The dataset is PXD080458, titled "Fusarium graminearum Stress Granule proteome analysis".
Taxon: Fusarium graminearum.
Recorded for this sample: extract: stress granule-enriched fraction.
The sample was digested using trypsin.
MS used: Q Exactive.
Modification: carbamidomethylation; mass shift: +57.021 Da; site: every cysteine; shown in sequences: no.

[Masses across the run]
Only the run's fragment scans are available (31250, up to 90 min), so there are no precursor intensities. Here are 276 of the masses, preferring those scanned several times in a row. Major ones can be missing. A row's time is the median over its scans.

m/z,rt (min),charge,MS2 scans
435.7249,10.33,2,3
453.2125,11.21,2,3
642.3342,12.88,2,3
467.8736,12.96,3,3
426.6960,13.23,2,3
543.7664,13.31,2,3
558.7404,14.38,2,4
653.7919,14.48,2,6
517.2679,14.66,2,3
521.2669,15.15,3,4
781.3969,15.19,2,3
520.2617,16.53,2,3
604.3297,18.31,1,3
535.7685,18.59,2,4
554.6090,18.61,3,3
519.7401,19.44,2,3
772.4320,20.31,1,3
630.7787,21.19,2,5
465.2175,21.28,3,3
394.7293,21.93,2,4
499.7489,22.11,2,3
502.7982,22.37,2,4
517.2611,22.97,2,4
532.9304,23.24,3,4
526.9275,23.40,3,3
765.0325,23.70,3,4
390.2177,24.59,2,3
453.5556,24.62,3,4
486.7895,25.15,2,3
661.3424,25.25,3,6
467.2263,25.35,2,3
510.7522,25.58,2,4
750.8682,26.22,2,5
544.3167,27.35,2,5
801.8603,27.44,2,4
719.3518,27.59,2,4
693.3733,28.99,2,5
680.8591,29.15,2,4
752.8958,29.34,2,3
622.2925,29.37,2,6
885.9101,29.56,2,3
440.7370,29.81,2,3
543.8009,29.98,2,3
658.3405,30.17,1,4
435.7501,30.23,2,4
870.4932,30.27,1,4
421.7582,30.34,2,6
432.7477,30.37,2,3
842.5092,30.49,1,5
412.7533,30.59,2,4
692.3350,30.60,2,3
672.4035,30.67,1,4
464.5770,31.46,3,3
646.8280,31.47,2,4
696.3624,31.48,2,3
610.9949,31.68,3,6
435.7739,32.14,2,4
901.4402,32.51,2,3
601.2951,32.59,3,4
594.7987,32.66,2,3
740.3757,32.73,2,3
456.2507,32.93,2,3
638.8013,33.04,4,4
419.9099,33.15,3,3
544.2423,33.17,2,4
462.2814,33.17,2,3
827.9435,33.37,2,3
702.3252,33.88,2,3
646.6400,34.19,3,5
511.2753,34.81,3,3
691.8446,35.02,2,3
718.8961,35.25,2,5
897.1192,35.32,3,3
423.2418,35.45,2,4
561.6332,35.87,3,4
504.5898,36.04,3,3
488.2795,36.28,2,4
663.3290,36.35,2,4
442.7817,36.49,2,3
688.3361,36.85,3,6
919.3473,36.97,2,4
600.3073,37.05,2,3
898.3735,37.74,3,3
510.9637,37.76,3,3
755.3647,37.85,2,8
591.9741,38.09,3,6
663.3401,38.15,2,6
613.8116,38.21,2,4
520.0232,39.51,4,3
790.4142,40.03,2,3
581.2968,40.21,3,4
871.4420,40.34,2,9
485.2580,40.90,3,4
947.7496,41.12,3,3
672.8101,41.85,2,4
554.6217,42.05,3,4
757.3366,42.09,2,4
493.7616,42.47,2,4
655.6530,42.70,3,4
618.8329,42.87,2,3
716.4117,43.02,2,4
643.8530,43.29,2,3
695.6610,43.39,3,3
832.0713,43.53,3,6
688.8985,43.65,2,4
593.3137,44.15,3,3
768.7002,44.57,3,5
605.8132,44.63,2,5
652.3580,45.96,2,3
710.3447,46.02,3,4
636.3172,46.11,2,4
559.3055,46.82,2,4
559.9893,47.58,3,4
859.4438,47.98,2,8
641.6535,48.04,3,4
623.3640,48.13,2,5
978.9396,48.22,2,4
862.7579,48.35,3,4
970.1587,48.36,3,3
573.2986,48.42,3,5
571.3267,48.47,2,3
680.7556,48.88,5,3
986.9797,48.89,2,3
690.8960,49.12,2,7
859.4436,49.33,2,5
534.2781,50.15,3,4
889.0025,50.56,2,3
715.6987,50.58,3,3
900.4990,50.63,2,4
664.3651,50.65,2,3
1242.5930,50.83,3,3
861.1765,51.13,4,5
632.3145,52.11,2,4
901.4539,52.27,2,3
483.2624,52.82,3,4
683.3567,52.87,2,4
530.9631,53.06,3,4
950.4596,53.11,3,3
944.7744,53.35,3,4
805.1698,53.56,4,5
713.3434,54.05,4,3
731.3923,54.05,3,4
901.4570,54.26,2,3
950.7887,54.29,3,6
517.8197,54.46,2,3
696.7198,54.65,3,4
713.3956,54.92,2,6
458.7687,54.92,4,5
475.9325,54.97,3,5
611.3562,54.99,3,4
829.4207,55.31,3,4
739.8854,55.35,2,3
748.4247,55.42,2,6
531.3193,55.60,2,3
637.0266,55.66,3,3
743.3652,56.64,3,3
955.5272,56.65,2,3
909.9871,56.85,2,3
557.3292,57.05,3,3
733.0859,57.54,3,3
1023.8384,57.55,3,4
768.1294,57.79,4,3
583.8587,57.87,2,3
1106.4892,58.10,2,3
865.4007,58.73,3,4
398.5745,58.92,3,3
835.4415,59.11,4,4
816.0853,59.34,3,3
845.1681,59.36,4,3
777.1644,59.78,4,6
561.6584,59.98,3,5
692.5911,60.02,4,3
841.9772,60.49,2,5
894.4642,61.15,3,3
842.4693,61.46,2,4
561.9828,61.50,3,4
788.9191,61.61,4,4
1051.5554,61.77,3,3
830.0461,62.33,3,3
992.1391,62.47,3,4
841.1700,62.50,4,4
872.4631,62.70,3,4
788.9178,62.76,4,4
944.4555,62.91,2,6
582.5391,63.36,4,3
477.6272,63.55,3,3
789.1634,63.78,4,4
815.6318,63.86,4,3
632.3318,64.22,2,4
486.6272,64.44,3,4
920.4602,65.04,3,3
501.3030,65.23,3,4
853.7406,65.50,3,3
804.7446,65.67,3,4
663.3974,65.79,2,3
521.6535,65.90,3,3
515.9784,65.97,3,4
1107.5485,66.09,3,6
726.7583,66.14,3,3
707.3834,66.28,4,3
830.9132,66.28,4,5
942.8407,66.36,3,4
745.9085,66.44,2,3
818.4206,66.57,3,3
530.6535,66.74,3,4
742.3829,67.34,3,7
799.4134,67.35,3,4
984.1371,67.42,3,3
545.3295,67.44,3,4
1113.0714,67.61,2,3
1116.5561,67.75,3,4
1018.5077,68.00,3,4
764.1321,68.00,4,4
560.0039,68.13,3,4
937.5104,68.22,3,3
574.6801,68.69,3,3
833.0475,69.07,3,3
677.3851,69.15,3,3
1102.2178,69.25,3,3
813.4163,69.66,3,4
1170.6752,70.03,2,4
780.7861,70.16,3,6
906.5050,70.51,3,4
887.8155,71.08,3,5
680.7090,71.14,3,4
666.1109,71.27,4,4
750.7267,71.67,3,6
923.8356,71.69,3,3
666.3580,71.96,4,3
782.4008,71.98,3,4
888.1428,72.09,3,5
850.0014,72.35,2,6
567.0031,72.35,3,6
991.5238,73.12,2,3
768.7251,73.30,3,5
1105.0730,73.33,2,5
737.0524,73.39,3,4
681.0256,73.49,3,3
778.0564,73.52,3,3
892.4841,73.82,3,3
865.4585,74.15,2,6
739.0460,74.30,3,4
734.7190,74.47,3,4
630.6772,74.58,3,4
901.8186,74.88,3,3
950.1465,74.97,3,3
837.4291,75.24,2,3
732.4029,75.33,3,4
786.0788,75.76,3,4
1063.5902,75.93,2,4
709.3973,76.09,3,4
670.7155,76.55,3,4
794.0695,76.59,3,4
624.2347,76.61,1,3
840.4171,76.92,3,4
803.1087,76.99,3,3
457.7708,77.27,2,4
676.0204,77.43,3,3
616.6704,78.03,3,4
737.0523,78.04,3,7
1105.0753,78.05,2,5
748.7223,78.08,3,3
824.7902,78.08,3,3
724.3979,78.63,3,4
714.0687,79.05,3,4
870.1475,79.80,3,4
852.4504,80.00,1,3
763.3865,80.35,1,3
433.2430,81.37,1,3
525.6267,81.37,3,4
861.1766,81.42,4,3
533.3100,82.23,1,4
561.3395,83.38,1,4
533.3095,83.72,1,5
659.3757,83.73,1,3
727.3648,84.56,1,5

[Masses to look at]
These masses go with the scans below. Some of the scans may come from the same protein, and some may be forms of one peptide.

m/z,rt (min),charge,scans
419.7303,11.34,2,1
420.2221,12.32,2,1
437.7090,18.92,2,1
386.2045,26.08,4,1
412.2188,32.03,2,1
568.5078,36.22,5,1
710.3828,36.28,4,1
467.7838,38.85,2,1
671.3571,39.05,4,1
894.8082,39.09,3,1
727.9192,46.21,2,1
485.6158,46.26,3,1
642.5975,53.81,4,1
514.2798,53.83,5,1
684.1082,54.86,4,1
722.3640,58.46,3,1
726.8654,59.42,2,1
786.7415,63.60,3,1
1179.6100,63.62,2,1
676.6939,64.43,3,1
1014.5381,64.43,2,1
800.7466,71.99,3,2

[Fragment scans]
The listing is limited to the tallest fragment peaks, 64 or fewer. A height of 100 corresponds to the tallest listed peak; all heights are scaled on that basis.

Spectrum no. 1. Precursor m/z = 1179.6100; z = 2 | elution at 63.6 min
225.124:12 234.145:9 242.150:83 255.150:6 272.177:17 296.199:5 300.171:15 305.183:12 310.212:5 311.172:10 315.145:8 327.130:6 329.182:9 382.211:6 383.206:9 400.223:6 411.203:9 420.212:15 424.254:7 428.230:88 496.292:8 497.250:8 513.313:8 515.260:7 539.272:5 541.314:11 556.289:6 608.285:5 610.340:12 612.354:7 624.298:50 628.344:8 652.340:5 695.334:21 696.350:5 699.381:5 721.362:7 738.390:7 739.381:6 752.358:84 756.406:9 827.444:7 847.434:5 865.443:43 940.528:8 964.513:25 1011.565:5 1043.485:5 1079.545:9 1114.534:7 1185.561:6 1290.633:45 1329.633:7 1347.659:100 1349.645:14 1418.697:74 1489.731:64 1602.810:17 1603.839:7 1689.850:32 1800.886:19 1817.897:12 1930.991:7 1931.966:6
Peptide: LQWIQSLAAGPNDVLGAGFDASK
Confidence: very strong, 99%
Peak assignments: 234.15 -> y2, 305.18 -> y3, 420.21 -> y4, 624.30 -> y6, 695.33 -> y7, 752.36 -> y8, 865.44 -> y9, 964.51 -> y10, 1079.55 -> y11, 1290.63 -> y13, 1347.66 -> y14, 1418.70 -> y15, 1489.73 -> y16, 1602.81 -> y17, 1689.85 -> y18, 1817.90 -> y19, 1930.99 -> y20, 242.15 -> b2, 428.23 -> b3, 541.31 -> b4, 756.41 -> b6, 940.53 -> b8, 1011.57 -> b9, 847.43 -> y9-H2O, 1800.89 -> y19-NH3, 225.12 -> b2-NH3, 411.20 -> b3-NH3, 652.34 -> b5-NH3, 738.39 -> b6-H2O, 739.38 -> b6-NH3, 272.18 -> internal-WI-CO, 300.17 -> internal-WI, 311.17 -> internal-IQS-H2O, 315.15 -> internal-QW, 327.13 -> internal-PND, 329.18 -> internal-IQS, 400.22 -> internal-QSLA, 515.26 -> internal-WIQS, 556.29 -> internal-QWIQ

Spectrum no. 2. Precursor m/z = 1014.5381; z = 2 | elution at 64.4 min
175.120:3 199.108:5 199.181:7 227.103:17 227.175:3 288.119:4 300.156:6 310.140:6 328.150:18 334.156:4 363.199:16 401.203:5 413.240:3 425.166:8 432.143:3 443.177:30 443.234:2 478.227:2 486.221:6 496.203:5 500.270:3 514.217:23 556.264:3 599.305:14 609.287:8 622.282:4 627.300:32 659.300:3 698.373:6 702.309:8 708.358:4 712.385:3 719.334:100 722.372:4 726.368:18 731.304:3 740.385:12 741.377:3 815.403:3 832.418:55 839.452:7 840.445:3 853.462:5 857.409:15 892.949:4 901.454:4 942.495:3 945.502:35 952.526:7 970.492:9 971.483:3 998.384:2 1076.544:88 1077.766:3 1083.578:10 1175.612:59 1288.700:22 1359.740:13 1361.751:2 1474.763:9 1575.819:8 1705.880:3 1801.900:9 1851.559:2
Peptide: LLPETDALVMILPGSDSTR
Confidence: very strong, 99%
Peak assignments: 175.12 -> y1, 363.20 -> y3, 478.23 -> y4, 622.28 -> y6, 719.33 -> y7, 832.42 -> y8, 945.50 -> y9, 1076.54 -> y10, 1175.61 -> y11, 1288.70 -> y12, 1359.74 -> y13, 1474.76 -> y14, 1575.82 -> y15, 1801.90 -> y17, 901.45 -> y17++, 227.18 -> b2, 740.39 -> b7, 853.46 -> b8, 1083.58 -> b10, 702.31 -> y7-NH3, 892.95 -> y17-NH3++, 722.37 -> b7-H2O, 199.18 -> a2, 712.39 -> a7, 199.11 -> internal-PE-CO, 227.10 -> internal-PE, 288.12 -> internal-TDA, 300.16 -> internal-DAL, 310.14 -> internal-PET-H2O, 328.15 -> internal-PET, 401.20 -> internal-TDAL, 443.18 -> internal-PETD, 514.22 -> internal-PETDA, 627.30 -> internal-PETDAL

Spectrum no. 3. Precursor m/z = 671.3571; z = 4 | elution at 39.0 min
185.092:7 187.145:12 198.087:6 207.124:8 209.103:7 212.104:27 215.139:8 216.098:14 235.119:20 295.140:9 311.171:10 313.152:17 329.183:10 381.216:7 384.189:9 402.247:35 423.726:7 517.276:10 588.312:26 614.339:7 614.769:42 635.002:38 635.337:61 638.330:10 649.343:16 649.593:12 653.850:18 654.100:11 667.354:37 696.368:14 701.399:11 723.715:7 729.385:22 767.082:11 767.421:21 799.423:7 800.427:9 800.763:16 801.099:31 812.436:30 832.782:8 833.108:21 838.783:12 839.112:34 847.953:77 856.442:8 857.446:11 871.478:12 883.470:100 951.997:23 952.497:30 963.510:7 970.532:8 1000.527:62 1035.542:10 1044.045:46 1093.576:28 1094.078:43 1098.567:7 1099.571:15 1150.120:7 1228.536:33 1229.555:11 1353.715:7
Peptide: APNTIVSPHAAGGRPQGAEGLIADNLR
Confidence: very strong, 99%
Peak assignments: 402.25 -> y3, 517.28 -> y4, 588.31 -> y5, 701.40 -> y6, 1353.72 -> y13, 812.44 -> y16++, 847.95 -> y17++, 883.47 -> y18++, 952.00 -> y19++, 635.00 -> y19+++, 667.35 -> y20+++, 1044.05 -> y21++, 696.37 -> y21+++, 1093.58 -> y22++, 729.39 -> y22+++, 1150.12 -> y23++, 767.08 -> y23+++, 800.76 -> y24+++, 838.78 -> y25+++, 384.19 -> b4, 1098.57 -> b12-H2O, 185.09 -> internal-SP, 187.15 -> internal-TI-CO, 198.09 -> internal-NT-H2O, 207.12 -> internal-PH-CO, 209.10 -> internal-HA, 212.10 -> internal-PN, 215.14 -> internal-TI, 216.10 -> internal-NT, 235.12 -> internal-PH, 295.14 -> internal-PNT-H2O, 311.17 -> internal-NTI-H2O, 313.15 -> internal-PNT, 329.18 -> internal-NTI, 635.34 -> y19+++ 13C, 767.42 -> y23+++ 13C, 801.10 -> y24+++ 13C, 839.11 -> y25+++ 13C, 952.50 -> y19++ 13C, 1094.08 -> y22++ 13C

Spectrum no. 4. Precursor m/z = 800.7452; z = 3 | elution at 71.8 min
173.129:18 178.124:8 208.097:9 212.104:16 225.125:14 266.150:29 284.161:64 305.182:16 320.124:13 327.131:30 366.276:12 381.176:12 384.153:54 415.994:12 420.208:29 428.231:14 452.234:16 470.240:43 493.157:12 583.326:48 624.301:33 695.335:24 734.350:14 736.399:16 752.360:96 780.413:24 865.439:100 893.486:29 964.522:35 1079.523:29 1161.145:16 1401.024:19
Against scan 1, this peptide measures about 42.01 Da heavier. Recurring here: that scan's y3, y4, y6, y7, y8, y9, y10 and y11. Shifted by that mass: scan 1's b2 to 284.16, b3 to 470.24, b4 to 583.33.
Peptide: [Acetyl]-LQWIQSLAAGPNDVLGAGFDASK
Confidence: strong, 90%
Peak assignments: 305.18 -> y3, 420.21 -> y4, 624.30 -> y6, 695.34 -> y7, 752.36 -> y8, 865.44 -> y9, 964.52 -> y10, 1079.52 -> y11, 284.16 -> b2, 470.24 -> b3, 583.33 -> b4, 734.35 -> y8-H2O, 266.15 -> b2-H2O, 452.23 -> b3-H2O, 780.41 -> b6-H2O, 893.49 -> b7-H2O, 212.10 -> internal-PN, 320.12 -> internal-GFD, 327.13 -> internal-PND, 384.15 -> internal-GPND, 428.23 -> internal-QWI

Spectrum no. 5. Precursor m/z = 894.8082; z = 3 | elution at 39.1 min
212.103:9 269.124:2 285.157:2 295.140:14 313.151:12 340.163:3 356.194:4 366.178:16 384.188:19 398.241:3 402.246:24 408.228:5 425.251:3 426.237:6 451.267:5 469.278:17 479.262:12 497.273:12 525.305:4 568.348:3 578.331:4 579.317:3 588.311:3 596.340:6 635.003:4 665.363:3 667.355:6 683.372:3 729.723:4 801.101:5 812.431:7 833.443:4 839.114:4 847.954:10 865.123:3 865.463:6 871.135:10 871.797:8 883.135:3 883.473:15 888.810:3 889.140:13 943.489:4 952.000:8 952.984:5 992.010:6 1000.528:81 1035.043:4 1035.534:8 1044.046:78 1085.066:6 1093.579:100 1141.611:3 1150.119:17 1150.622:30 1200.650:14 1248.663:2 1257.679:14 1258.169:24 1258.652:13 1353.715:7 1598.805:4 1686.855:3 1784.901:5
Same neutral mass as scan 3, at another charge and at about the same time. Shared peaks include that scan's y13, y16++, y17++, y18++, y19++, y21++, y22++ and y23++.
Peptide: APNTIVSPHAAGGRPQGAEGLIADNLR
Confidence: very strong, 98%
Peak assignments: 402.25 -> y3, 588.31 -> y5, 1353.72 -> y13, 812.43 -> y16++, 847.95 -> y17++, 883.47 -> y18++, 952.00 -> y19++, 1044.05 -> y21++, 1093.58 -> y22++, 1150.12 -> y23++, 1200.65 -> y24++, 1257.68 -> y25++, 871.14 -> y26+++, 384.19 -> b4, 497.27 -> b5, 596.34 -> b6, 683.37 -> b7, 665.36 -> b14++, 943.49 -> y19-NH3++, 992.01 -> y20-NH3++, 1035.04 -> y21-H2O++, 1035.53 -> y21-NH3++, 1085.07 -> y22-NH3++, 1141.61 -> y23-NH3++, 1248.66 -> y25-H2O++, 366.18 -> b4-H2O, 479.26 -> b5-H2O, 578.33 -> b6-H2O, 579.32 -> b6-NH3, 356.19 -> a4, 469.28 -> a5, 568.35 -> a6, 888.81 -> precursor-H2O+++, 889.14 -> precursor-NH3+++, 212.10 -> internal-PN, 295.14 -> internal-PNT-H2O, 313.15 -> internal-PNT, 426.24 -> internal-PNTI, 525.31 -> internal-PNTIV, 1150.62 -> y23++ 13C

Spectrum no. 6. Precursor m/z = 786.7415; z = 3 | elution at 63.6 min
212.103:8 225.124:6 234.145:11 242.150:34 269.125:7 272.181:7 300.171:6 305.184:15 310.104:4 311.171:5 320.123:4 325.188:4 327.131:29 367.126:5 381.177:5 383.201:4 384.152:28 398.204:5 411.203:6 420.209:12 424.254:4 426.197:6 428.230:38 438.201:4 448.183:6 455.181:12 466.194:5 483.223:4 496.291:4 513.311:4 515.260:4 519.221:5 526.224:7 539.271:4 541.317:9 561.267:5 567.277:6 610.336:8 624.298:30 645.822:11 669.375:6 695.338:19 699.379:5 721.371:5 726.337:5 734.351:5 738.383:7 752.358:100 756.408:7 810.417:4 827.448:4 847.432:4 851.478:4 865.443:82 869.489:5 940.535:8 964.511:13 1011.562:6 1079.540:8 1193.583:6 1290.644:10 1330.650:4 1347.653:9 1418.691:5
The same neutral mass as scan 1, at another charge and at about the same time. Shared peaks include scan 1's y7, y8, y9, y10, y11, y13, y14 and y15.
Peptide: LQWIQSLAAGPNDVLGAGFDASK
Confidence: very strong, 99%
Peak assignments: 234.15 -> y2, 305.18 -> y3, 420.21 -> y4, 567.28 -> y5, 624.30 -> y6, 695.34 -> y7, 752.36 -> y8, 865.44 -> y9, 964.51 -> y10, 1079.54 -> y11, 1193.58 -> y12, 1290.64 -> y13, 645.82 -> y13++, 1347.65 -> y14, 1418.69 -> y15, 242.15 -> b2, 428.23 -> b3, 541.32 -> b4, 669.38 -> b5, 756.41 -> b6, 869.49 -> b7, 940.54 -> b8, 1011.56 -> b9, 734.35 -> y8-H2O, 847.43 -> y9-H2O, 225.12 -> b2-NH3, 411.20 -> b3-NH3, 851.48 -> b7-H2O, 212.10 -> internal-PN, 269.13 -> internal-GPN, 300.17 -> internal-WI, 320.12 -> internal-GFD, 327.13 -> internal-PND, 384.15 -> internal-GPND, 426.20 -> internal-PNDV, 515.26 -> internal-WIQS

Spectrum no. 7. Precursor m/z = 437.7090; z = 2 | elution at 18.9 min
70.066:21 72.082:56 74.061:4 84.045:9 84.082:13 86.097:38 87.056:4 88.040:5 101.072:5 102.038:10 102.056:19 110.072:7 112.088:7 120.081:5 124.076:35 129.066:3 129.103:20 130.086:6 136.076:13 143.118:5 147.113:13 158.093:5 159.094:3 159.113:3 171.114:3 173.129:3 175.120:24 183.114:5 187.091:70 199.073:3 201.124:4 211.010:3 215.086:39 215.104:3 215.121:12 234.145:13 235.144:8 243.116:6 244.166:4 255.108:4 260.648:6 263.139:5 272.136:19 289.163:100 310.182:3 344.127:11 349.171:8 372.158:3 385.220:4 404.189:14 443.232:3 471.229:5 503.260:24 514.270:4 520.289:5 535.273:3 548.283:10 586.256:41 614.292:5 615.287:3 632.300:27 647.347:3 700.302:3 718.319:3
Peptide: unassigned

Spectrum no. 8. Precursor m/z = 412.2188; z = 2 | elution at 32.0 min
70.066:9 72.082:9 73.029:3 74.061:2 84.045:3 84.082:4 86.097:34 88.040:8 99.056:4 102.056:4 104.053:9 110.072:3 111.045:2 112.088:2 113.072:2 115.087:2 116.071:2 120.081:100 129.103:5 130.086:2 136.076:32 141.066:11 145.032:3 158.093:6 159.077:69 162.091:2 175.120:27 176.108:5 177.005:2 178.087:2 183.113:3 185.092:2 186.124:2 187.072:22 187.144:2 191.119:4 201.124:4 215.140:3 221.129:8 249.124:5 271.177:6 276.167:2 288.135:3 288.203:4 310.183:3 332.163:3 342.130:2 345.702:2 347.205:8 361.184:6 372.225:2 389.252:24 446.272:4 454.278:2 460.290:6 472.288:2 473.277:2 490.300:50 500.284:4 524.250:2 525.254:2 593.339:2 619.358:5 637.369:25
Peptide: DAFTTLR
Confidence: very strong, 99%
Peak assignments: 175.12 -> y1, 288.20 -> y2, 389.25 -> y3, 490.30 -> y4, 637.37 -> y5, 187.07 -> b2, 158.09 -> y1-NH3, 271.18 -> y2-NH3, 372.23 -> y3-NH3, 472.29 -> y4-H2O, 473.28 -> y4-NH3, 619.36 -> y5-H2O, 310.18 -> y5-H2O++, 345.70 -> y6-H2O++, 88.04 -> a1, 159.08 -> a2, 187.14 -> internal-TL-CO, 215.14 -> internal-TL, 221.13 -> internal-FT-CO, 249.12 -> internal-FT, 74.06 -> Imm-T, 86.10 -> Imm-L/I, 112.09 -> Imm-R-NH3, 120.08 -> Imm-F

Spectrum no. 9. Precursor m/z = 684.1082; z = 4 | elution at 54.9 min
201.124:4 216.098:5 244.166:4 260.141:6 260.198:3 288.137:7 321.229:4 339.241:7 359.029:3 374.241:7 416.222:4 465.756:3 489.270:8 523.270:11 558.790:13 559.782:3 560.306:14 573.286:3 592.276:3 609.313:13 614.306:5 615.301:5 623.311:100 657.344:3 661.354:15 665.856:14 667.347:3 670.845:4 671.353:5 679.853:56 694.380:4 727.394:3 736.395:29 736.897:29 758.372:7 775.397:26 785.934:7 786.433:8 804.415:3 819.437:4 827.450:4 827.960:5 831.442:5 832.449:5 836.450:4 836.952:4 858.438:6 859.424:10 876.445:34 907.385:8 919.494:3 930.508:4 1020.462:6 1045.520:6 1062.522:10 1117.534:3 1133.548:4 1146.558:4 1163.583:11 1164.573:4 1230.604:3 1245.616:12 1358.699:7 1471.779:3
Peptide: KPIPEEHVDAEILVTWTNTADNLK
Confidence: very strong, 99%
Peak assignments: 260.20 -> y2, 374.24 -> y3, 489.27 -> y4, 560.31 -> y5, 661.35 -> y6, 775.40 -> y7, 876.45 -> y8, 1062.52 -> y9, 1163.58 -> y10, 339.24 -> b3, 694.38 -> b6, 831.44 -> b7, 416.22 -> b7++, 930.51 -> b8, 465.76 -> b8++, 523.27 -> b9++, 558.79 -> b10++, 1245.62 -> b11, 623.31 -> b11++, 1358.70 -> b12, 679.85 -> b12++, 1471.78 -> b13, 736.40 -> b13++, 785.93 -> b14++, 836.45 -> b15++, 758.37 -> y7-NH3, 858.44 -> y8-H2O, 859.42 -> y8-NH3, 573.29 -> y10-H2O++, 321.23 -> b3-H2O, 614.31 -> b11-H2O++, 670.85 -> b12-H2O++, 727.39 -> b13-H2O++, 827.45 -> b15-H2O++, 201.12 -> internal-VT, 216.10 -> internal-TN, 260.14 -> internal-TW-CO, 288.14 -> internal-TW, 592.28 -> internal-PEEHV, 671.35 -> b12-H2O++ 13C, 736.90 -> b13++ 13C, 786.43 -> b14++ 13C, 832.45 -> b7 13C, 836.95 -> b15++ 13C

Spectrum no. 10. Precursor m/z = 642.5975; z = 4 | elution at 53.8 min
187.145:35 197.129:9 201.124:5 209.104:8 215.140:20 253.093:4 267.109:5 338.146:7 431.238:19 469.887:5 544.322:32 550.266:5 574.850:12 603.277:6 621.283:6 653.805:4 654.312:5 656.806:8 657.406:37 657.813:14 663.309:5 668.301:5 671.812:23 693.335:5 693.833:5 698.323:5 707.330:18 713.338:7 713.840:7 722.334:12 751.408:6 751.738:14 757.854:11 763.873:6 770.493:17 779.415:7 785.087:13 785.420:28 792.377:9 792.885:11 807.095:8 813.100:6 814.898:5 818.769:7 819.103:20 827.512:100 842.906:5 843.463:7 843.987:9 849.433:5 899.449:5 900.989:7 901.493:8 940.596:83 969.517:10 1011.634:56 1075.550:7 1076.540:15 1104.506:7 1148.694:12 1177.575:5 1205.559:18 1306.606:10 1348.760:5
Peptide: ITTGSGLHDHTVAEHALGLLLNAAR
Confidence: very strong, 99%
Peak assignments: 431.24 -> y4, 544.32 -> y5, 657.41 -> y6, 770.49 -> y7, 827.51 -> y8, 940.60 -> y9, 1011.63 -> y10, 1148.69 -> y11, 574.85 -> y11++, 900.99 -> y17++, 969.52 -> y18++, 751.41 -> y22+++, 785.09 -> y23+++, 818.77 -> y24+++, 215.14 -> b2, 899.45 -> b18++, 197.13 -> b2-H2O, 187.15 -> a2, 201.12 -> internal-TV, 209.10 -> internal-HA, 253.09 -> internal-HD, 267.11 -> internal-EH, 338.15 -> internal-AEH, 751.74 -> y22+++ 13C, 785.42 -> y23+++ 13C, 901.49 -> y17++ 13C

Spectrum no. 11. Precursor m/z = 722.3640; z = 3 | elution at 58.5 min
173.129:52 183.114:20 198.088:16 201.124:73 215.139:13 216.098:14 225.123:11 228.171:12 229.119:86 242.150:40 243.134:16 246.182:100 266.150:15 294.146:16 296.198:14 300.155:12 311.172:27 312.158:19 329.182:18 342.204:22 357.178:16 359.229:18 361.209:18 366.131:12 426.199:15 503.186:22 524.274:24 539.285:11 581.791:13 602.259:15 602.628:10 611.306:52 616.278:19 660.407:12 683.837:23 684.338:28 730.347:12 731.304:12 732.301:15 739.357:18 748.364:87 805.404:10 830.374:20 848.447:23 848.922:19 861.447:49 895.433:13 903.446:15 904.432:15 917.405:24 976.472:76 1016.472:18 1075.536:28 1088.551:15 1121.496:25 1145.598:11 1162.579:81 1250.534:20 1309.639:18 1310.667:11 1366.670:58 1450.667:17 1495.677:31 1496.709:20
Peptide: LDIQSLEGFSVDLHSYDVK
Confidence: very strong, 99%
Peak assignments: 246.18 -> y2, 361.21 -> y3, 524.27 -> y4, 611.31 -> y5, 748.36 -> y6, 861.45 -> y7, 976.47 -> y8, 1075.54 -> y9, 1162.58 -> y10, 581.79 -> y10++, 1309.64 -> y11, 1366.67 -> y12, 683.84 -> y12++, 229.12 -> b2, 342.20 -> b3, 228.17 -> y2-H2O, 730.35 -> y6-H2O, 739.36 -> y13-H2O++, 903.45 -> y16-H2O++, 539.29 -> b5-H2O, 201.12 -> a2, 198.09 -> internal-QS-H2O, 215.14 -> internal-LE-CO, 216.10 -> internal-QS, 225.12 -> internal-LE-H2O, 242.15 -> internal-IQ, 243.13 -> internal-LE, 300.16 -> internal-LEG, 311.17 -> internal-IQS-H2O, 329.18 -> internal-IQS, 357.18 -> internal-DIQ, 366.13 -> internal-SYD, 503.19 -> internal-HSYD, 684.34 -> y12++ 13C

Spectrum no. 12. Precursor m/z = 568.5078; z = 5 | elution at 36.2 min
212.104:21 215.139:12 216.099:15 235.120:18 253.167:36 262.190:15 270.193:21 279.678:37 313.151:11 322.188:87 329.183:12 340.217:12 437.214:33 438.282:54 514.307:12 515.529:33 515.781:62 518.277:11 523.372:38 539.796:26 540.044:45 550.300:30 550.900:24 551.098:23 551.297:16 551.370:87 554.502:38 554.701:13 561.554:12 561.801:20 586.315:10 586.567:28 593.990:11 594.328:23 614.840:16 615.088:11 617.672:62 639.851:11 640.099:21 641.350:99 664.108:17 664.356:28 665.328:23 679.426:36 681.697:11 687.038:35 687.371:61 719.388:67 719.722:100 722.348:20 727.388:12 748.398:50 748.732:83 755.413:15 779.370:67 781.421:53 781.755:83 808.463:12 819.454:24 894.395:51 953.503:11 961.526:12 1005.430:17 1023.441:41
Compared with scan 3, this peptide measures about 156.10 Da heavier. Shifted by that mass, divided by the ion's charge: scan 3's y18++ to 961.53 (y19++ here), y19+++ to 687.04 (y20+++ here), y20+++ to 719.39 (y21+++ here), y21+++ to 748.40 (y22+++ here), y22+++ to 781.42 (y23+++ here).
Peptide: APNTIVSPHAAGGRPQGAEGLIADNLRR
Confidence: strong, 90%
Peak assignments: 279.68 -> y4++, 514.31 -> y9++, 755.41 -> y14++, 593.99 -> y17+++, 617.67 -> y18+++, 961.53 -> y19++, 641.35 -> y19+++, 687.04 -> y20+++, 719.39 -> y21+++, 748.40 -> y22+++, 781.42 -> y23+++, 727.39 -> y6-NH3, 313.15 -> internal-PNT, 329.18 -> internal-NTI, 687.37 -> y20+++ 13C, 719.72 -> y21+++ 13C, 748.73 -> y22+++ 13C, 781.76 -> y23+++ 13C

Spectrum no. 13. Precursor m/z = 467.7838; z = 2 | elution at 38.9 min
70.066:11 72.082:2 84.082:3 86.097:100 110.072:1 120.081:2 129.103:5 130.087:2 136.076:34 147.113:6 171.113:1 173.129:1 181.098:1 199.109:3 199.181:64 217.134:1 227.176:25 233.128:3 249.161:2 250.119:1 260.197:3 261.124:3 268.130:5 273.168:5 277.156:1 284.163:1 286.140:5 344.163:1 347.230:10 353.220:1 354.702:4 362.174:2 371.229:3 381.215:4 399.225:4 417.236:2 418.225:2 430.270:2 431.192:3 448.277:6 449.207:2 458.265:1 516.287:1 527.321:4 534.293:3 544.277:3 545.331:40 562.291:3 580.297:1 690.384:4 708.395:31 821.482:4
Peptide: LLYPTSLK
Confidence: very strong, 99%
Peak assignments: 147.11 -> y1, 260.20 -> y2, 347.23 -> y3, 448.28 -> y4, 545.33 -> y5, 273.17 -> y5++, 708.40 -> y6, 354.70 -> y6++, 821.48 -> y7, 227.18 -> b2, 129.10 -> y1-H2O, 130.09 -> y1-NH3, 430.27 -> y4-H2O, 527.32 -> y5-H2O, 690.38 -> y6-H2O, 199.18 -> a2, 171.11 -> internal-PT-CO, 181.10 -> internal-PT-H2O, 199.11 -> internal-PT, 233.13 -> internal-YP-CO, 249.16 -> internal-LY-CO, 261.12 -> internal-YP, 268.13 -> internal-PTS-H2O, 277.16 -> internal-LY, 286.14 -> internal-PTS, 344.16 -> internal-YPT-H2O, 362.17 -> internal-YPT, 399.23 -> internal-PTSL, 449.21 -> internal-YPTS, 70.07 -> Imm-P, 84.08 -> Imm-K-NH3, 86.10 -> Imm-L/I, 136.08 -> Imm-Y

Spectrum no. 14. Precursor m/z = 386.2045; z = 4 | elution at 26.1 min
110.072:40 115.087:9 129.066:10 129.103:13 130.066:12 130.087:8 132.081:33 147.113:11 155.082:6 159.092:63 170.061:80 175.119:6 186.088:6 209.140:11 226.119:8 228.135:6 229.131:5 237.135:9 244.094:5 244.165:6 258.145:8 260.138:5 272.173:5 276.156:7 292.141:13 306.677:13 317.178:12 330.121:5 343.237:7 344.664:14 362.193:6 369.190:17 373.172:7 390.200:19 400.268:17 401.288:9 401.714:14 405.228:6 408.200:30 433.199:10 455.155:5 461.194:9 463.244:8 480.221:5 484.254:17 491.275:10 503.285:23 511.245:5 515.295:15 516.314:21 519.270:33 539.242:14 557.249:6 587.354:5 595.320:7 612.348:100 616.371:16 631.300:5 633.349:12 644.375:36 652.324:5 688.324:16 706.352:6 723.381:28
Peptide: WPGHLGGPQPDRPK
Confidence: strong, 90%
Peak assignments: 147.11 -> y1, 244.17 -> y2, 400.27 -> y3, 515.30 -> y4, 612.35 -> y5, 306.68 -> y5++, 129.10 -> y1-H2O, 130.09 -> y1-NH3, 595.32 -> y5-NH3, 723.38 -> y6-NH3, 362.19 -> y6-NH3++, 228.14 -> internal-LGG, 292.14 -> internal-PGH, 369.19 -> internal-PDR, 405.23 -> internal-PGHL, 519.27 -> internal-PGHLGG, 110.07 -> Imm-H, 159.09 -> Imm-W

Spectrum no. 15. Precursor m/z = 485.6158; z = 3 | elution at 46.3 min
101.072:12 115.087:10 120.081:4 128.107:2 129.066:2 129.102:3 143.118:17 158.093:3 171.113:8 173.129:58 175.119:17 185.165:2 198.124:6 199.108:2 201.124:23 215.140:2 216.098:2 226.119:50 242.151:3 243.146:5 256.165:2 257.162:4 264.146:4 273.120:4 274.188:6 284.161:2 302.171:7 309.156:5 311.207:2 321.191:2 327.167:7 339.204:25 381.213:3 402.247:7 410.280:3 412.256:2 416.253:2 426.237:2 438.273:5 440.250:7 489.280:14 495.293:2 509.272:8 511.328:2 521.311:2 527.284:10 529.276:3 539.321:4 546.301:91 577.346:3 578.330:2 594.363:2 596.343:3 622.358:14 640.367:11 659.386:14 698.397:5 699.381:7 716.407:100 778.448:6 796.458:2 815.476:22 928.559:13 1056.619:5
Peptide: SLTPQLVGLGSQVR
Confidence: very strong, 99%
Peak assignments: 175.12 -> y1, 274.19 -> y2, 402.25 -> y3, 489.28 -> y4, 546.30 -> y5, 659.39 -> y6, 716.41 -> y7, 815.48 -> y8, 928.56 -> y9, 1056.62 -> y10, 577.35 -> y11++, 201.12 -> b2, 302.17 -> b3, 527.28 -> b5, 640.37 -> b6, 796.46 -> b8, 158.09 -> y1-NH3, 257.16 -> y2-NH3, 529.28 -> y5-NH3, 321.19 -> y6-H2O++, 698.40 -> y7-H2O, 699.38 -> y7-NH3, 284.16 -> b3-H2O, 381.21 -> b4-H2O, 509.27 -> b5-H2O, 622.36 -> b6-H2O, 778.45 -> b8-H2O, 173.13 -> a2, 143.12 -> internal-GL-CO, 171.11 -> internal-GL, 198.12 -> internal-PQ-CO, 199.11 -> internal-TP, 215.14 -> internal-LT, 216.10 -> internal-SQ, 226.12 -> internal-PQ, 242.15 -> internal-QL, 273.12 -> internal-GSQ, 309.16 -> internal-TPQ-H2O, 327.17 -> internal-TPQ, 339.20 -> internal-PQL, 438.27 -> internal-PQLV, 440.25 -> internal-LTPQ, 495.29 -> internal-PQLVG, 101.07 -> Imm-Q

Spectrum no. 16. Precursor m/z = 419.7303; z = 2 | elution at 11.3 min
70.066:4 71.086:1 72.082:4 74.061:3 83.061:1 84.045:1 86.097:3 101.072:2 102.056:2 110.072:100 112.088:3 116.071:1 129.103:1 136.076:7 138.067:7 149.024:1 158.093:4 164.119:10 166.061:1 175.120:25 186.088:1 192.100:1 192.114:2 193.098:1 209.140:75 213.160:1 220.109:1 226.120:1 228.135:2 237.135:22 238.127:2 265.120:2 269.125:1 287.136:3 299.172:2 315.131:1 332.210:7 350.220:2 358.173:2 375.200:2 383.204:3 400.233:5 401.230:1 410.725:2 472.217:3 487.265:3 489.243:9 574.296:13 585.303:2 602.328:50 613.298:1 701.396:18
Peptide: HVLNAER
Confidence: very strong, 99%
Peak assignments: 175.12 -> y1, 375.20 -> y3, 489.24 -> y4, 602.33 -> y5, 701.40 -> y6, 237.14 -> b2, 350.22 -> b3, 158.09 -> y1-NH3, 287.14 -> y2-NH3, 358.17 -> y3-NH3, 472.22 -> y4-NH3, 585.30 -> y5-NH3, 332.21 -> b3-H2O, 209.14 -> a2, 410.73 -> precursor-H2O++, 186.09 -> internal-NA, 213.16 -> internal-VL, 228.14 -> internal-LN, 299.17 -> internal-LNA, 315.13 -> internal-NAE, 72.08 -> Imm-V, 84.05 -> Imm-E-H2O, 86.10 -> Imm-L/I, 102.06 -> Imm-E, 110.07 -> Imm-H, 112.09 -> Imm-R-NH3

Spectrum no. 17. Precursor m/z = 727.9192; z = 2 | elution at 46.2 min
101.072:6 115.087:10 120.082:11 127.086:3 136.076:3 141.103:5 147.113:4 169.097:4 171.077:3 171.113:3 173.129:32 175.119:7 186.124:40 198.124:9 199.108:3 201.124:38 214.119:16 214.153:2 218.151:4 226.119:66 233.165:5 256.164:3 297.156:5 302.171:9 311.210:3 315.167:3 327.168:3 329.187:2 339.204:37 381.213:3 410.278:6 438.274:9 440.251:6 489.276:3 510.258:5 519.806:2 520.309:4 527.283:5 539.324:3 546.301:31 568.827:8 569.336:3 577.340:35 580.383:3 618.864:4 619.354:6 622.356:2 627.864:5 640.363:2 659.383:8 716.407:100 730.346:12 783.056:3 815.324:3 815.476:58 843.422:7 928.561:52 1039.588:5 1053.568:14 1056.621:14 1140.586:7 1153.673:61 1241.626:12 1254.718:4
Same neutral mass as scan 15, in a different charge state and at about the same time. The peaks in common include that scan's y4, y5, y6, y7, y8, y9, y10 and y11++.
Peptide: SLTPQLVGLGSQVR
Confidence: very strong, 99%
Peak assignments: 175.12 -> y1, 489.28 -> y4, 546.30 -> y5, 659.38 -> y6, 716.41 -> y7, 815.48 -> y8, 928.56 -> y9, 1056.62 -> y10, 1153.67 -> y11, 577.34 -> y11++, 1254.72 -> y12, 627.86 -> y12++, 201.12 -> b2, 302.17 -> b3, 527.28 -> b5, 640.36 -> b6, 1039.59 -> y10-NH3, 519.81 -> y10-H2O++, 568.83 -> y11-NH3++, 618.86 -> y12-H2O++, 619.35 -> y12-NH3++, 381.21 -> b4-H2O, 510.26 -> b5-NH3, 622.36 -> b6-H2O, 173.13 -> a2, 171.11 -> internal-GL, 198.12 -> internal-PQ-CO, 199.11 -> internal-TP, 226.12 -> internal-PQ, 327.17 -> internal-TPQ, 339.20 -> internal-PQL, 438.27 -> internal-PQLV, 440.25 -> internal-LTPQ, 101.07 -> Imm-Q
Likely co-fragmented peptide: NVTSPLLGYYEAK [z=2] - 147.11 -> y1, 214.12 -> b2, 218.15 -> y2, 315.17 -> b3, 730.35 -> y6, 843.42 -> y7, 1053.57 -> y9

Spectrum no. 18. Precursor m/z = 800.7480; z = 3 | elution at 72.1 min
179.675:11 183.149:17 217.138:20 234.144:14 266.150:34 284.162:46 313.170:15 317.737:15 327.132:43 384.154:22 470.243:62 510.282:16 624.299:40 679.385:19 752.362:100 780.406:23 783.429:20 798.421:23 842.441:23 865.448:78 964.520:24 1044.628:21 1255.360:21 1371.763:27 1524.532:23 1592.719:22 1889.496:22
Peptide: [Acetyl]-LQWIQSLAAGPNDVLGAGFDASK
Confidence: very weak, 35%
Lower-ranked matches: none of these, moderate, 65%
Peak assignments: 234.14 -> y2, 624.30 -> y6, 752.36 -> y8, 865.45 -> y9, 964.52 -> y10, 284.16 -> b2, 470.24 -> b3, 798.42 -> b6, 266.15 -> b2-H2O, 780.41 -> b6-H2O, 327.13 -> internal-PND, 384.15 -> internal-GPND

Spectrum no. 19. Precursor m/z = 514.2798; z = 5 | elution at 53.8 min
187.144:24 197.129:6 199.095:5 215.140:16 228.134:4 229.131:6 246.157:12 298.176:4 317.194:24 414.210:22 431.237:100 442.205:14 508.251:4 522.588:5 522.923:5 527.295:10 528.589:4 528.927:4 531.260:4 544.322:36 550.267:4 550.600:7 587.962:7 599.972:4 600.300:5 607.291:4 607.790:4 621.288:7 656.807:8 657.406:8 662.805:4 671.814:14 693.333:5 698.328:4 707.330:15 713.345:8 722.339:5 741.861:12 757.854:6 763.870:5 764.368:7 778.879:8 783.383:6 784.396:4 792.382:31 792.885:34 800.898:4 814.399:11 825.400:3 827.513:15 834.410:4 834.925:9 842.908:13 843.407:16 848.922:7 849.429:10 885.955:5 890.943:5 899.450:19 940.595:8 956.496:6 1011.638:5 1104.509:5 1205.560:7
Same neutral mass as scan 10, at another charge and at about the same time. Shared peaks include scan 10's b2, b18++, y4, y5, y6, y8, y9 and y10.
Peptide: ITTGSGLHDHTVAEHALGLLLNAAR
Confidence: strong, 90%
Peak assignments: 246.16 -> y2, 317.19 -> y3, 431.24 -> y4, 544.32 -> y5, 657.41 -> y6, 827.51 -> y8, 940.60 -> y9, 1011.64 -> y10, 215.14 -> b2, 778.88 -> b15++, 814.40 -> b16++, 899.45 -> b18++, 599.97 -> b18+++, 229.13 -> y2-NH3, 414.21 -> y4-NH3, 527.30 -> y5-NH3, 197.13 -> b2-H2O, 298.18 -> b3-H2O, 187.14 -> a2, 228.13 -> internal-LN

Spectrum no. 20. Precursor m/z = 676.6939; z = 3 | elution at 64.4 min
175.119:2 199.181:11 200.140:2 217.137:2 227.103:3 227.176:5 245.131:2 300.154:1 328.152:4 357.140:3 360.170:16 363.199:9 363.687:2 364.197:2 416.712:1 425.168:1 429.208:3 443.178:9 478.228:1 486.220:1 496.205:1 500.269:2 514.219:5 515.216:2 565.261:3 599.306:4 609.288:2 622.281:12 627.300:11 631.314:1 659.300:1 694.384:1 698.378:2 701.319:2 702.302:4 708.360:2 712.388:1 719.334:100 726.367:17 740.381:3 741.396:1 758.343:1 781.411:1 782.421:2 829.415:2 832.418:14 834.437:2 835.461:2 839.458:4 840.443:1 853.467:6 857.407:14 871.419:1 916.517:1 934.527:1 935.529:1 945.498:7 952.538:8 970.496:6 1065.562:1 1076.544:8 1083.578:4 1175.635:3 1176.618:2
The same neutral mass as scan 2, at another charge and at about the same time. The peaks in common include scan 2's y1, y3, y4, y6, y7, y8, y9 and y10.
Peptide: LLPETDALVMILPGSDSTR
Confidence: very strong, 99%
Peak assignments: 175.12 -> y1, 363.20 -> y3, 478.23 -> y4, 565.26 -> y5, 622.28 -> y6, 719.33 -> y7, 360.17 -> y7++, 832.42 -> y8, 416.71 -> y8++, 945.50 -> y9, 1076.54 -> y10, 227.18 -> b2, 740.38 -> b7, 853.47 -> b8, 952.54 -> b9, 1083.58 -> b10, 701.32 -> y7-H2O, 702.30 -> y7-NH3, 835.46 -> b8-H2O, 934.53 -> b9-H2O, 1065.56 -> b10-H2O, 199.18 -> a2, 712.39 -> a7, 217.14 -> internal-MI-CO, 227.10 -> internal-PE, 245.13 -> internal-MI, 300.15 -> internal-DAL, 328.15 -> internal-PET, 357.14 -> internal-PGSD, 443.18 -> internal-PETD, 514.22 -> internal-PETDA, 627.30 -> internal-PETDAL, 935.53 -> b9-H2O 13C

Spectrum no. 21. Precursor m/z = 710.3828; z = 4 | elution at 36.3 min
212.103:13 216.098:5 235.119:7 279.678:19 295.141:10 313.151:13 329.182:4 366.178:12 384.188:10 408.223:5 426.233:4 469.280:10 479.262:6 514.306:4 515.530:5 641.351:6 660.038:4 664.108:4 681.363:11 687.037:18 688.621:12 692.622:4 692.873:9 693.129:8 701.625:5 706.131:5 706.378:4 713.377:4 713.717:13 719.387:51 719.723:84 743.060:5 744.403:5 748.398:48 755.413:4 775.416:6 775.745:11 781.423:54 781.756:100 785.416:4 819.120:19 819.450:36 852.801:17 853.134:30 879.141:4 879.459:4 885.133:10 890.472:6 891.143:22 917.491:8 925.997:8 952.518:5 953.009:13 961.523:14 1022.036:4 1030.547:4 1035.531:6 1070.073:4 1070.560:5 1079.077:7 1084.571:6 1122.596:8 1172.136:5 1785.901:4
Same neutral mass as scan 12, at another charge and at about the same time. Shared peaks include scan 12's y9++, y14++, y19++, y19+++, y20+++, y21+++, y22+++ and y23+++.
Peptide: APNTIVSPHAAGGRPQGAEGLIADNLRR
Confidence: strong, 90%
Peak assignments: 279.68 -> y4++, 514.31 -> y9++, 755.41 -> y14++, 926.00 -> y18++, 961.52 -> y19++, 641.35 -> y19+++, 687.04 -> y20+++, 719.39 -> y21+++, 748.40 -> y22+++, 781.42 -> y23+++, 819.12 -> y24+++, 852.80 -> y25+++, 692.62 -> y27++++, 384.19 -> b4, 917.49 -> b9, 952.52 -> y19-H2O++, 953.01 -> y19-NH3++, 1070.07 -> y21-NH3++, 366.18 -> b4-H2O, 479.26 -> b5-H2O, 706.13 -> precursor-NH3++++, 295.14 -> internal-PNT-H2O, 313.15 -> internal-PNT, 329.18 -> internal-NTI, 426.23 -> internal-PNTI, 692.87 -> y27++++ 13C, 693.13 -> y27++++ 13C2, 706.38 -> precursor-NH3++++ 13C, 719.72 -> y21+++ 13C, 781.76 -> y23+++ 13C, 819.45 -> y24+++ 13C, 853.13 -> y25+++ 13C

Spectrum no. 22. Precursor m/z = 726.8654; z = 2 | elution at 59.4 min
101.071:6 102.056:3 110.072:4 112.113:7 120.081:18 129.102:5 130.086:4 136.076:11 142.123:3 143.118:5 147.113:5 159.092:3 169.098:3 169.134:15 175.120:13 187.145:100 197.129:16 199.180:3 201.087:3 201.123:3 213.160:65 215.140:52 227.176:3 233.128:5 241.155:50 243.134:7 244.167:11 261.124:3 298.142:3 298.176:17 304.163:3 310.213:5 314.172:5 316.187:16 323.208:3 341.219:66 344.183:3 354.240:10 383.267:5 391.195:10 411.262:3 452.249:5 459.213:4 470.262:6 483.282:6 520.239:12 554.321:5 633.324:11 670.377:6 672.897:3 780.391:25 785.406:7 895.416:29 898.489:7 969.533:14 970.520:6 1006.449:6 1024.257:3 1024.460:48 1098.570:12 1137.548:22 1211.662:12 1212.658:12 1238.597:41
Peptide: TLTLEDFLESER
Confidence: very strong, 99%
Peak assignments: 175.12 -> y1, 304.16 -> y2, 391.20 -> y3, 520.24 -> y4, 633.32 -> y5, 780.39 -> y6, 895.42 -> y7, 1024.46 -> y8, 1137.55 -> y9, 1238.60 -> y10, 215.14 -> b2, 316.19 -> b3, 1006.45 -> y8-H2O, 197.13 -> b2-H2O, 298.18 -> b3-H2O, 411.26 -> b4-H2O, 187.15 -> a2, 243.13 -> internal-LE, 344.18 -> internal-TLE, 459.21 -> internal-TLED, 102.06 -> Imm-E, 120.08 -> Imm-F

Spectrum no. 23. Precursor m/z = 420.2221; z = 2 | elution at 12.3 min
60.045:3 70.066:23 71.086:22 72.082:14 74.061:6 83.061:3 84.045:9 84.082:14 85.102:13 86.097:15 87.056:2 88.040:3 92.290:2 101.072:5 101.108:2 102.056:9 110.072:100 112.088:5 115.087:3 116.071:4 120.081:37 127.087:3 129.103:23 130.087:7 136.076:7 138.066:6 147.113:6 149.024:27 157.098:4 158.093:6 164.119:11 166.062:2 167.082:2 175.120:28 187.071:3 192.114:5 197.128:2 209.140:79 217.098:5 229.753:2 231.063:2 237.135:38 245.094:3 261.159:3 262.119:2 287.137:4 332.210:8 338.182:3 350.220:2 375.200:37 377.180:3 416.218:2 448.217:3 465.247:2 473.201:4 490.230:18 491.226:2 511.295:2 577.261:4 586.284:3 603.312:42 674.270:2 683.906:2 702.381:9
Compared with scan 16, this peptide measures about 0.98 Da heavier. The peaks in common include that scan's b2, b3, y1 and y3. Shifted by that mass: that scan's y4 to 490.23, y5 to 603.31, y6 to 702.38.
Peptide: HVLN[Deamidated]AER
Confidence: very strong, 99%
Peak assignments: 175.12 -> y1, 375.20 -> y3, 490.23 -> y4, 603.31 -> y5, 702.38 -> y6, 237.14 -> b2, 350.22 -> b3, 465.25 -> b4, 158.09 -> y1-NH3, 287.14 -> y2-NH3, 473.20 -> y4-NH3, 586.28 -> y5-NH3, 332.21 -> b3-H2O, 448.22 -> b4-NH3, 209.14 -> a2, 187.07 -> internal-N[Deamidated]A, 72.08 -> Imm-V, 84.05 -> Imm-E-H2O, 86.10 -> Imm-L/I, 102.06 -> Imm-E, 110.07 -> Imm-H, 112.09 -> Imm-R-NH3

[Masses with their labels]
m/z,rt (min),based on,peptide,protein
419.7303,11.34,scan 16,HVLNAER,D-isomer specific 2-hydroxyacid dehydrogenase NAD-binding domain-containing protein (A0A4E9EI53)
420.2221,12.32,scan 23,HVLN[Deamidated]AER,D-isomer specific 2-hydroxyacid dehydrogenase NAD-binding domain-containing protein (A0A4E9EI53)
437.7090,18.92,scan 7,unlabelled,-
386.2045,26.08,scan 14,WPGHLGGPQPDRPK,D-isomer specific 2-hydroxyacid dehydrogenase NAD-binding domain-containing protein (A0A4E9EI53)
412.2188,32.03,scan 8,DAFTTLR,D-isomer specific 2-hydroxyacid dehydrogenase NAD-binding domain-containing protein (A0A4E9EI53)
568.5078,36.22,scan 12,APNTIVSPHAAGGRPQGAEGLIADNLRR,D-isomer specific 2-hydroxyacid dehydrogenase NAD-binding domain-containing protein (A0A4E9EI53)
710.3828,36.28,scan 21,APNTIVSPHAAGGRPQGAEGLIADNLRR,D-isomer specific 2-hydroxyacid dehydrogenase NAD-binding domain-containing protein (A0A4E9EI53)
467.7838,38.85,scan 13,LLYPTSLK,D-isomer specific 2-hydroxyacid dehydrogenase NAD-binding domain-containing protein (A0A4E9EI53)
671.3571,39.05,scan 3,APNTIVSPHAAGGRPQGAEGLIADNLR,D-isomer specific 2-hydroxyacid dehydrogenase NAD-binding domain-containing protein (A0A4E9EI53)
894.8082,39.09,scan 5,APNTIVSPHAAGGRPQGAEGLIADNLR,D-isomer specific 2-hydroxyacid dehydrogenase NAD-binding domain-containing protein (A0A4E9EI53)
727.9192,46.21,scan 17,SLTPQLVGLGSQVR,D-isomer specific 2-hydroxyacid dehydrogenase NAD-binding domain-containing protein (A0A4E9EI53)
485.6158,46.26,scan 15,SLTPQLVGLGSQVR,D-isomer specific 2-hydroxyacid dehydrogenase NAD-binding domain-containing protein (A0A4E9EI53)
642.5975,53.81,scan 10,ITTGSGLHDHTVAEHALGLLLNAAR,D-isomer specific 2-hydroxyacid dehydrogenase NAD-binding domain-containing protein (A0A4E9EI53)
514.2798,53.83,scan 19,ITTGSGLHDHTVAEHALGLLLNAAR,D-isomer specific 2-hydroxyacid dehydrogenase NAD-binding domain-containing protein (A0A4E9EI53)
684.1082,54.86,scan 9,KPIPEEHVDAEILVTWTNTADNLK,D-isomer specific 2-hydroxyacid dehydrogenase NAD-binding domain-containing protein (A0A4E9EI53)
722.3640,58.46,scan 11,LDIQSLEGFSVDLHSYDVK,D-isomer specific 2-hydroxyacid dehydrogenase NAD-binding domain-containing protein (A0A4E9EI53)
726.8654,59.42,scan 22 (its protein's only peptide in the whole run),TLTLEDFLESER,C3H1-type domain-containing protein (A0A4V6J9L9) (rests on one peptide)
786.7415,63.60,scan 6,LQWIQSLAAGPNDVLGAGFDASK,D-isomer specific 2-hydroxyacid dehydrogenase NAD-binding domain-containing protein (A0A4E9EI53)
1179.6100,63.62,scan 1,LQWIQSLAAGPNDVLGAGFDASK,D-isomer specific 2-hydroxyacid dehydrogenase NAD-binding domain-containing protein (A0A4E9EI53)
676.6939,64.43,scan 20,LLPETDALVMILPGSDSTR,D-isomer specific 2-hydroxyacid dehydrogenase NAD-binding domain-containing protein (A0A4E9EI53)
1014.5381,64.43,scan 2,LLPETDALVMILPGSDSTR,D-isomer specific 2-hydroxyacid dehydrogenase NAD-binding domain-containing protein (A0A4E9EI53)
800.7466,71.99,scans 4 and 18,[Acetyl]-LQWIQSLAAGPNDVLGAGFDASK,D-isomer specific 2-hydroxyacid dehydrogenase NAD-binding domain-containing protein (A0A4E9EI53)

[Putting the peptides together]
- Scans 1, 2, 3, 4, 5, 6, 8, 9, 10, 11, 12, 13, 14, 15, 16, 17, 19, 20, 21 and 23: 12 peptides of D-isomer specific 2-hydroxyacid dehydrogenase NAD-binding domain-containing protein (FUG_LOCUS477726, A0A4E9EI53, Gibberella zeae). These scans cover residues 46-96, 105-127, 130-154, 168-188, 203-216, 239-264 and 319-346 of its 654 residues. Scan 18 may belong here too.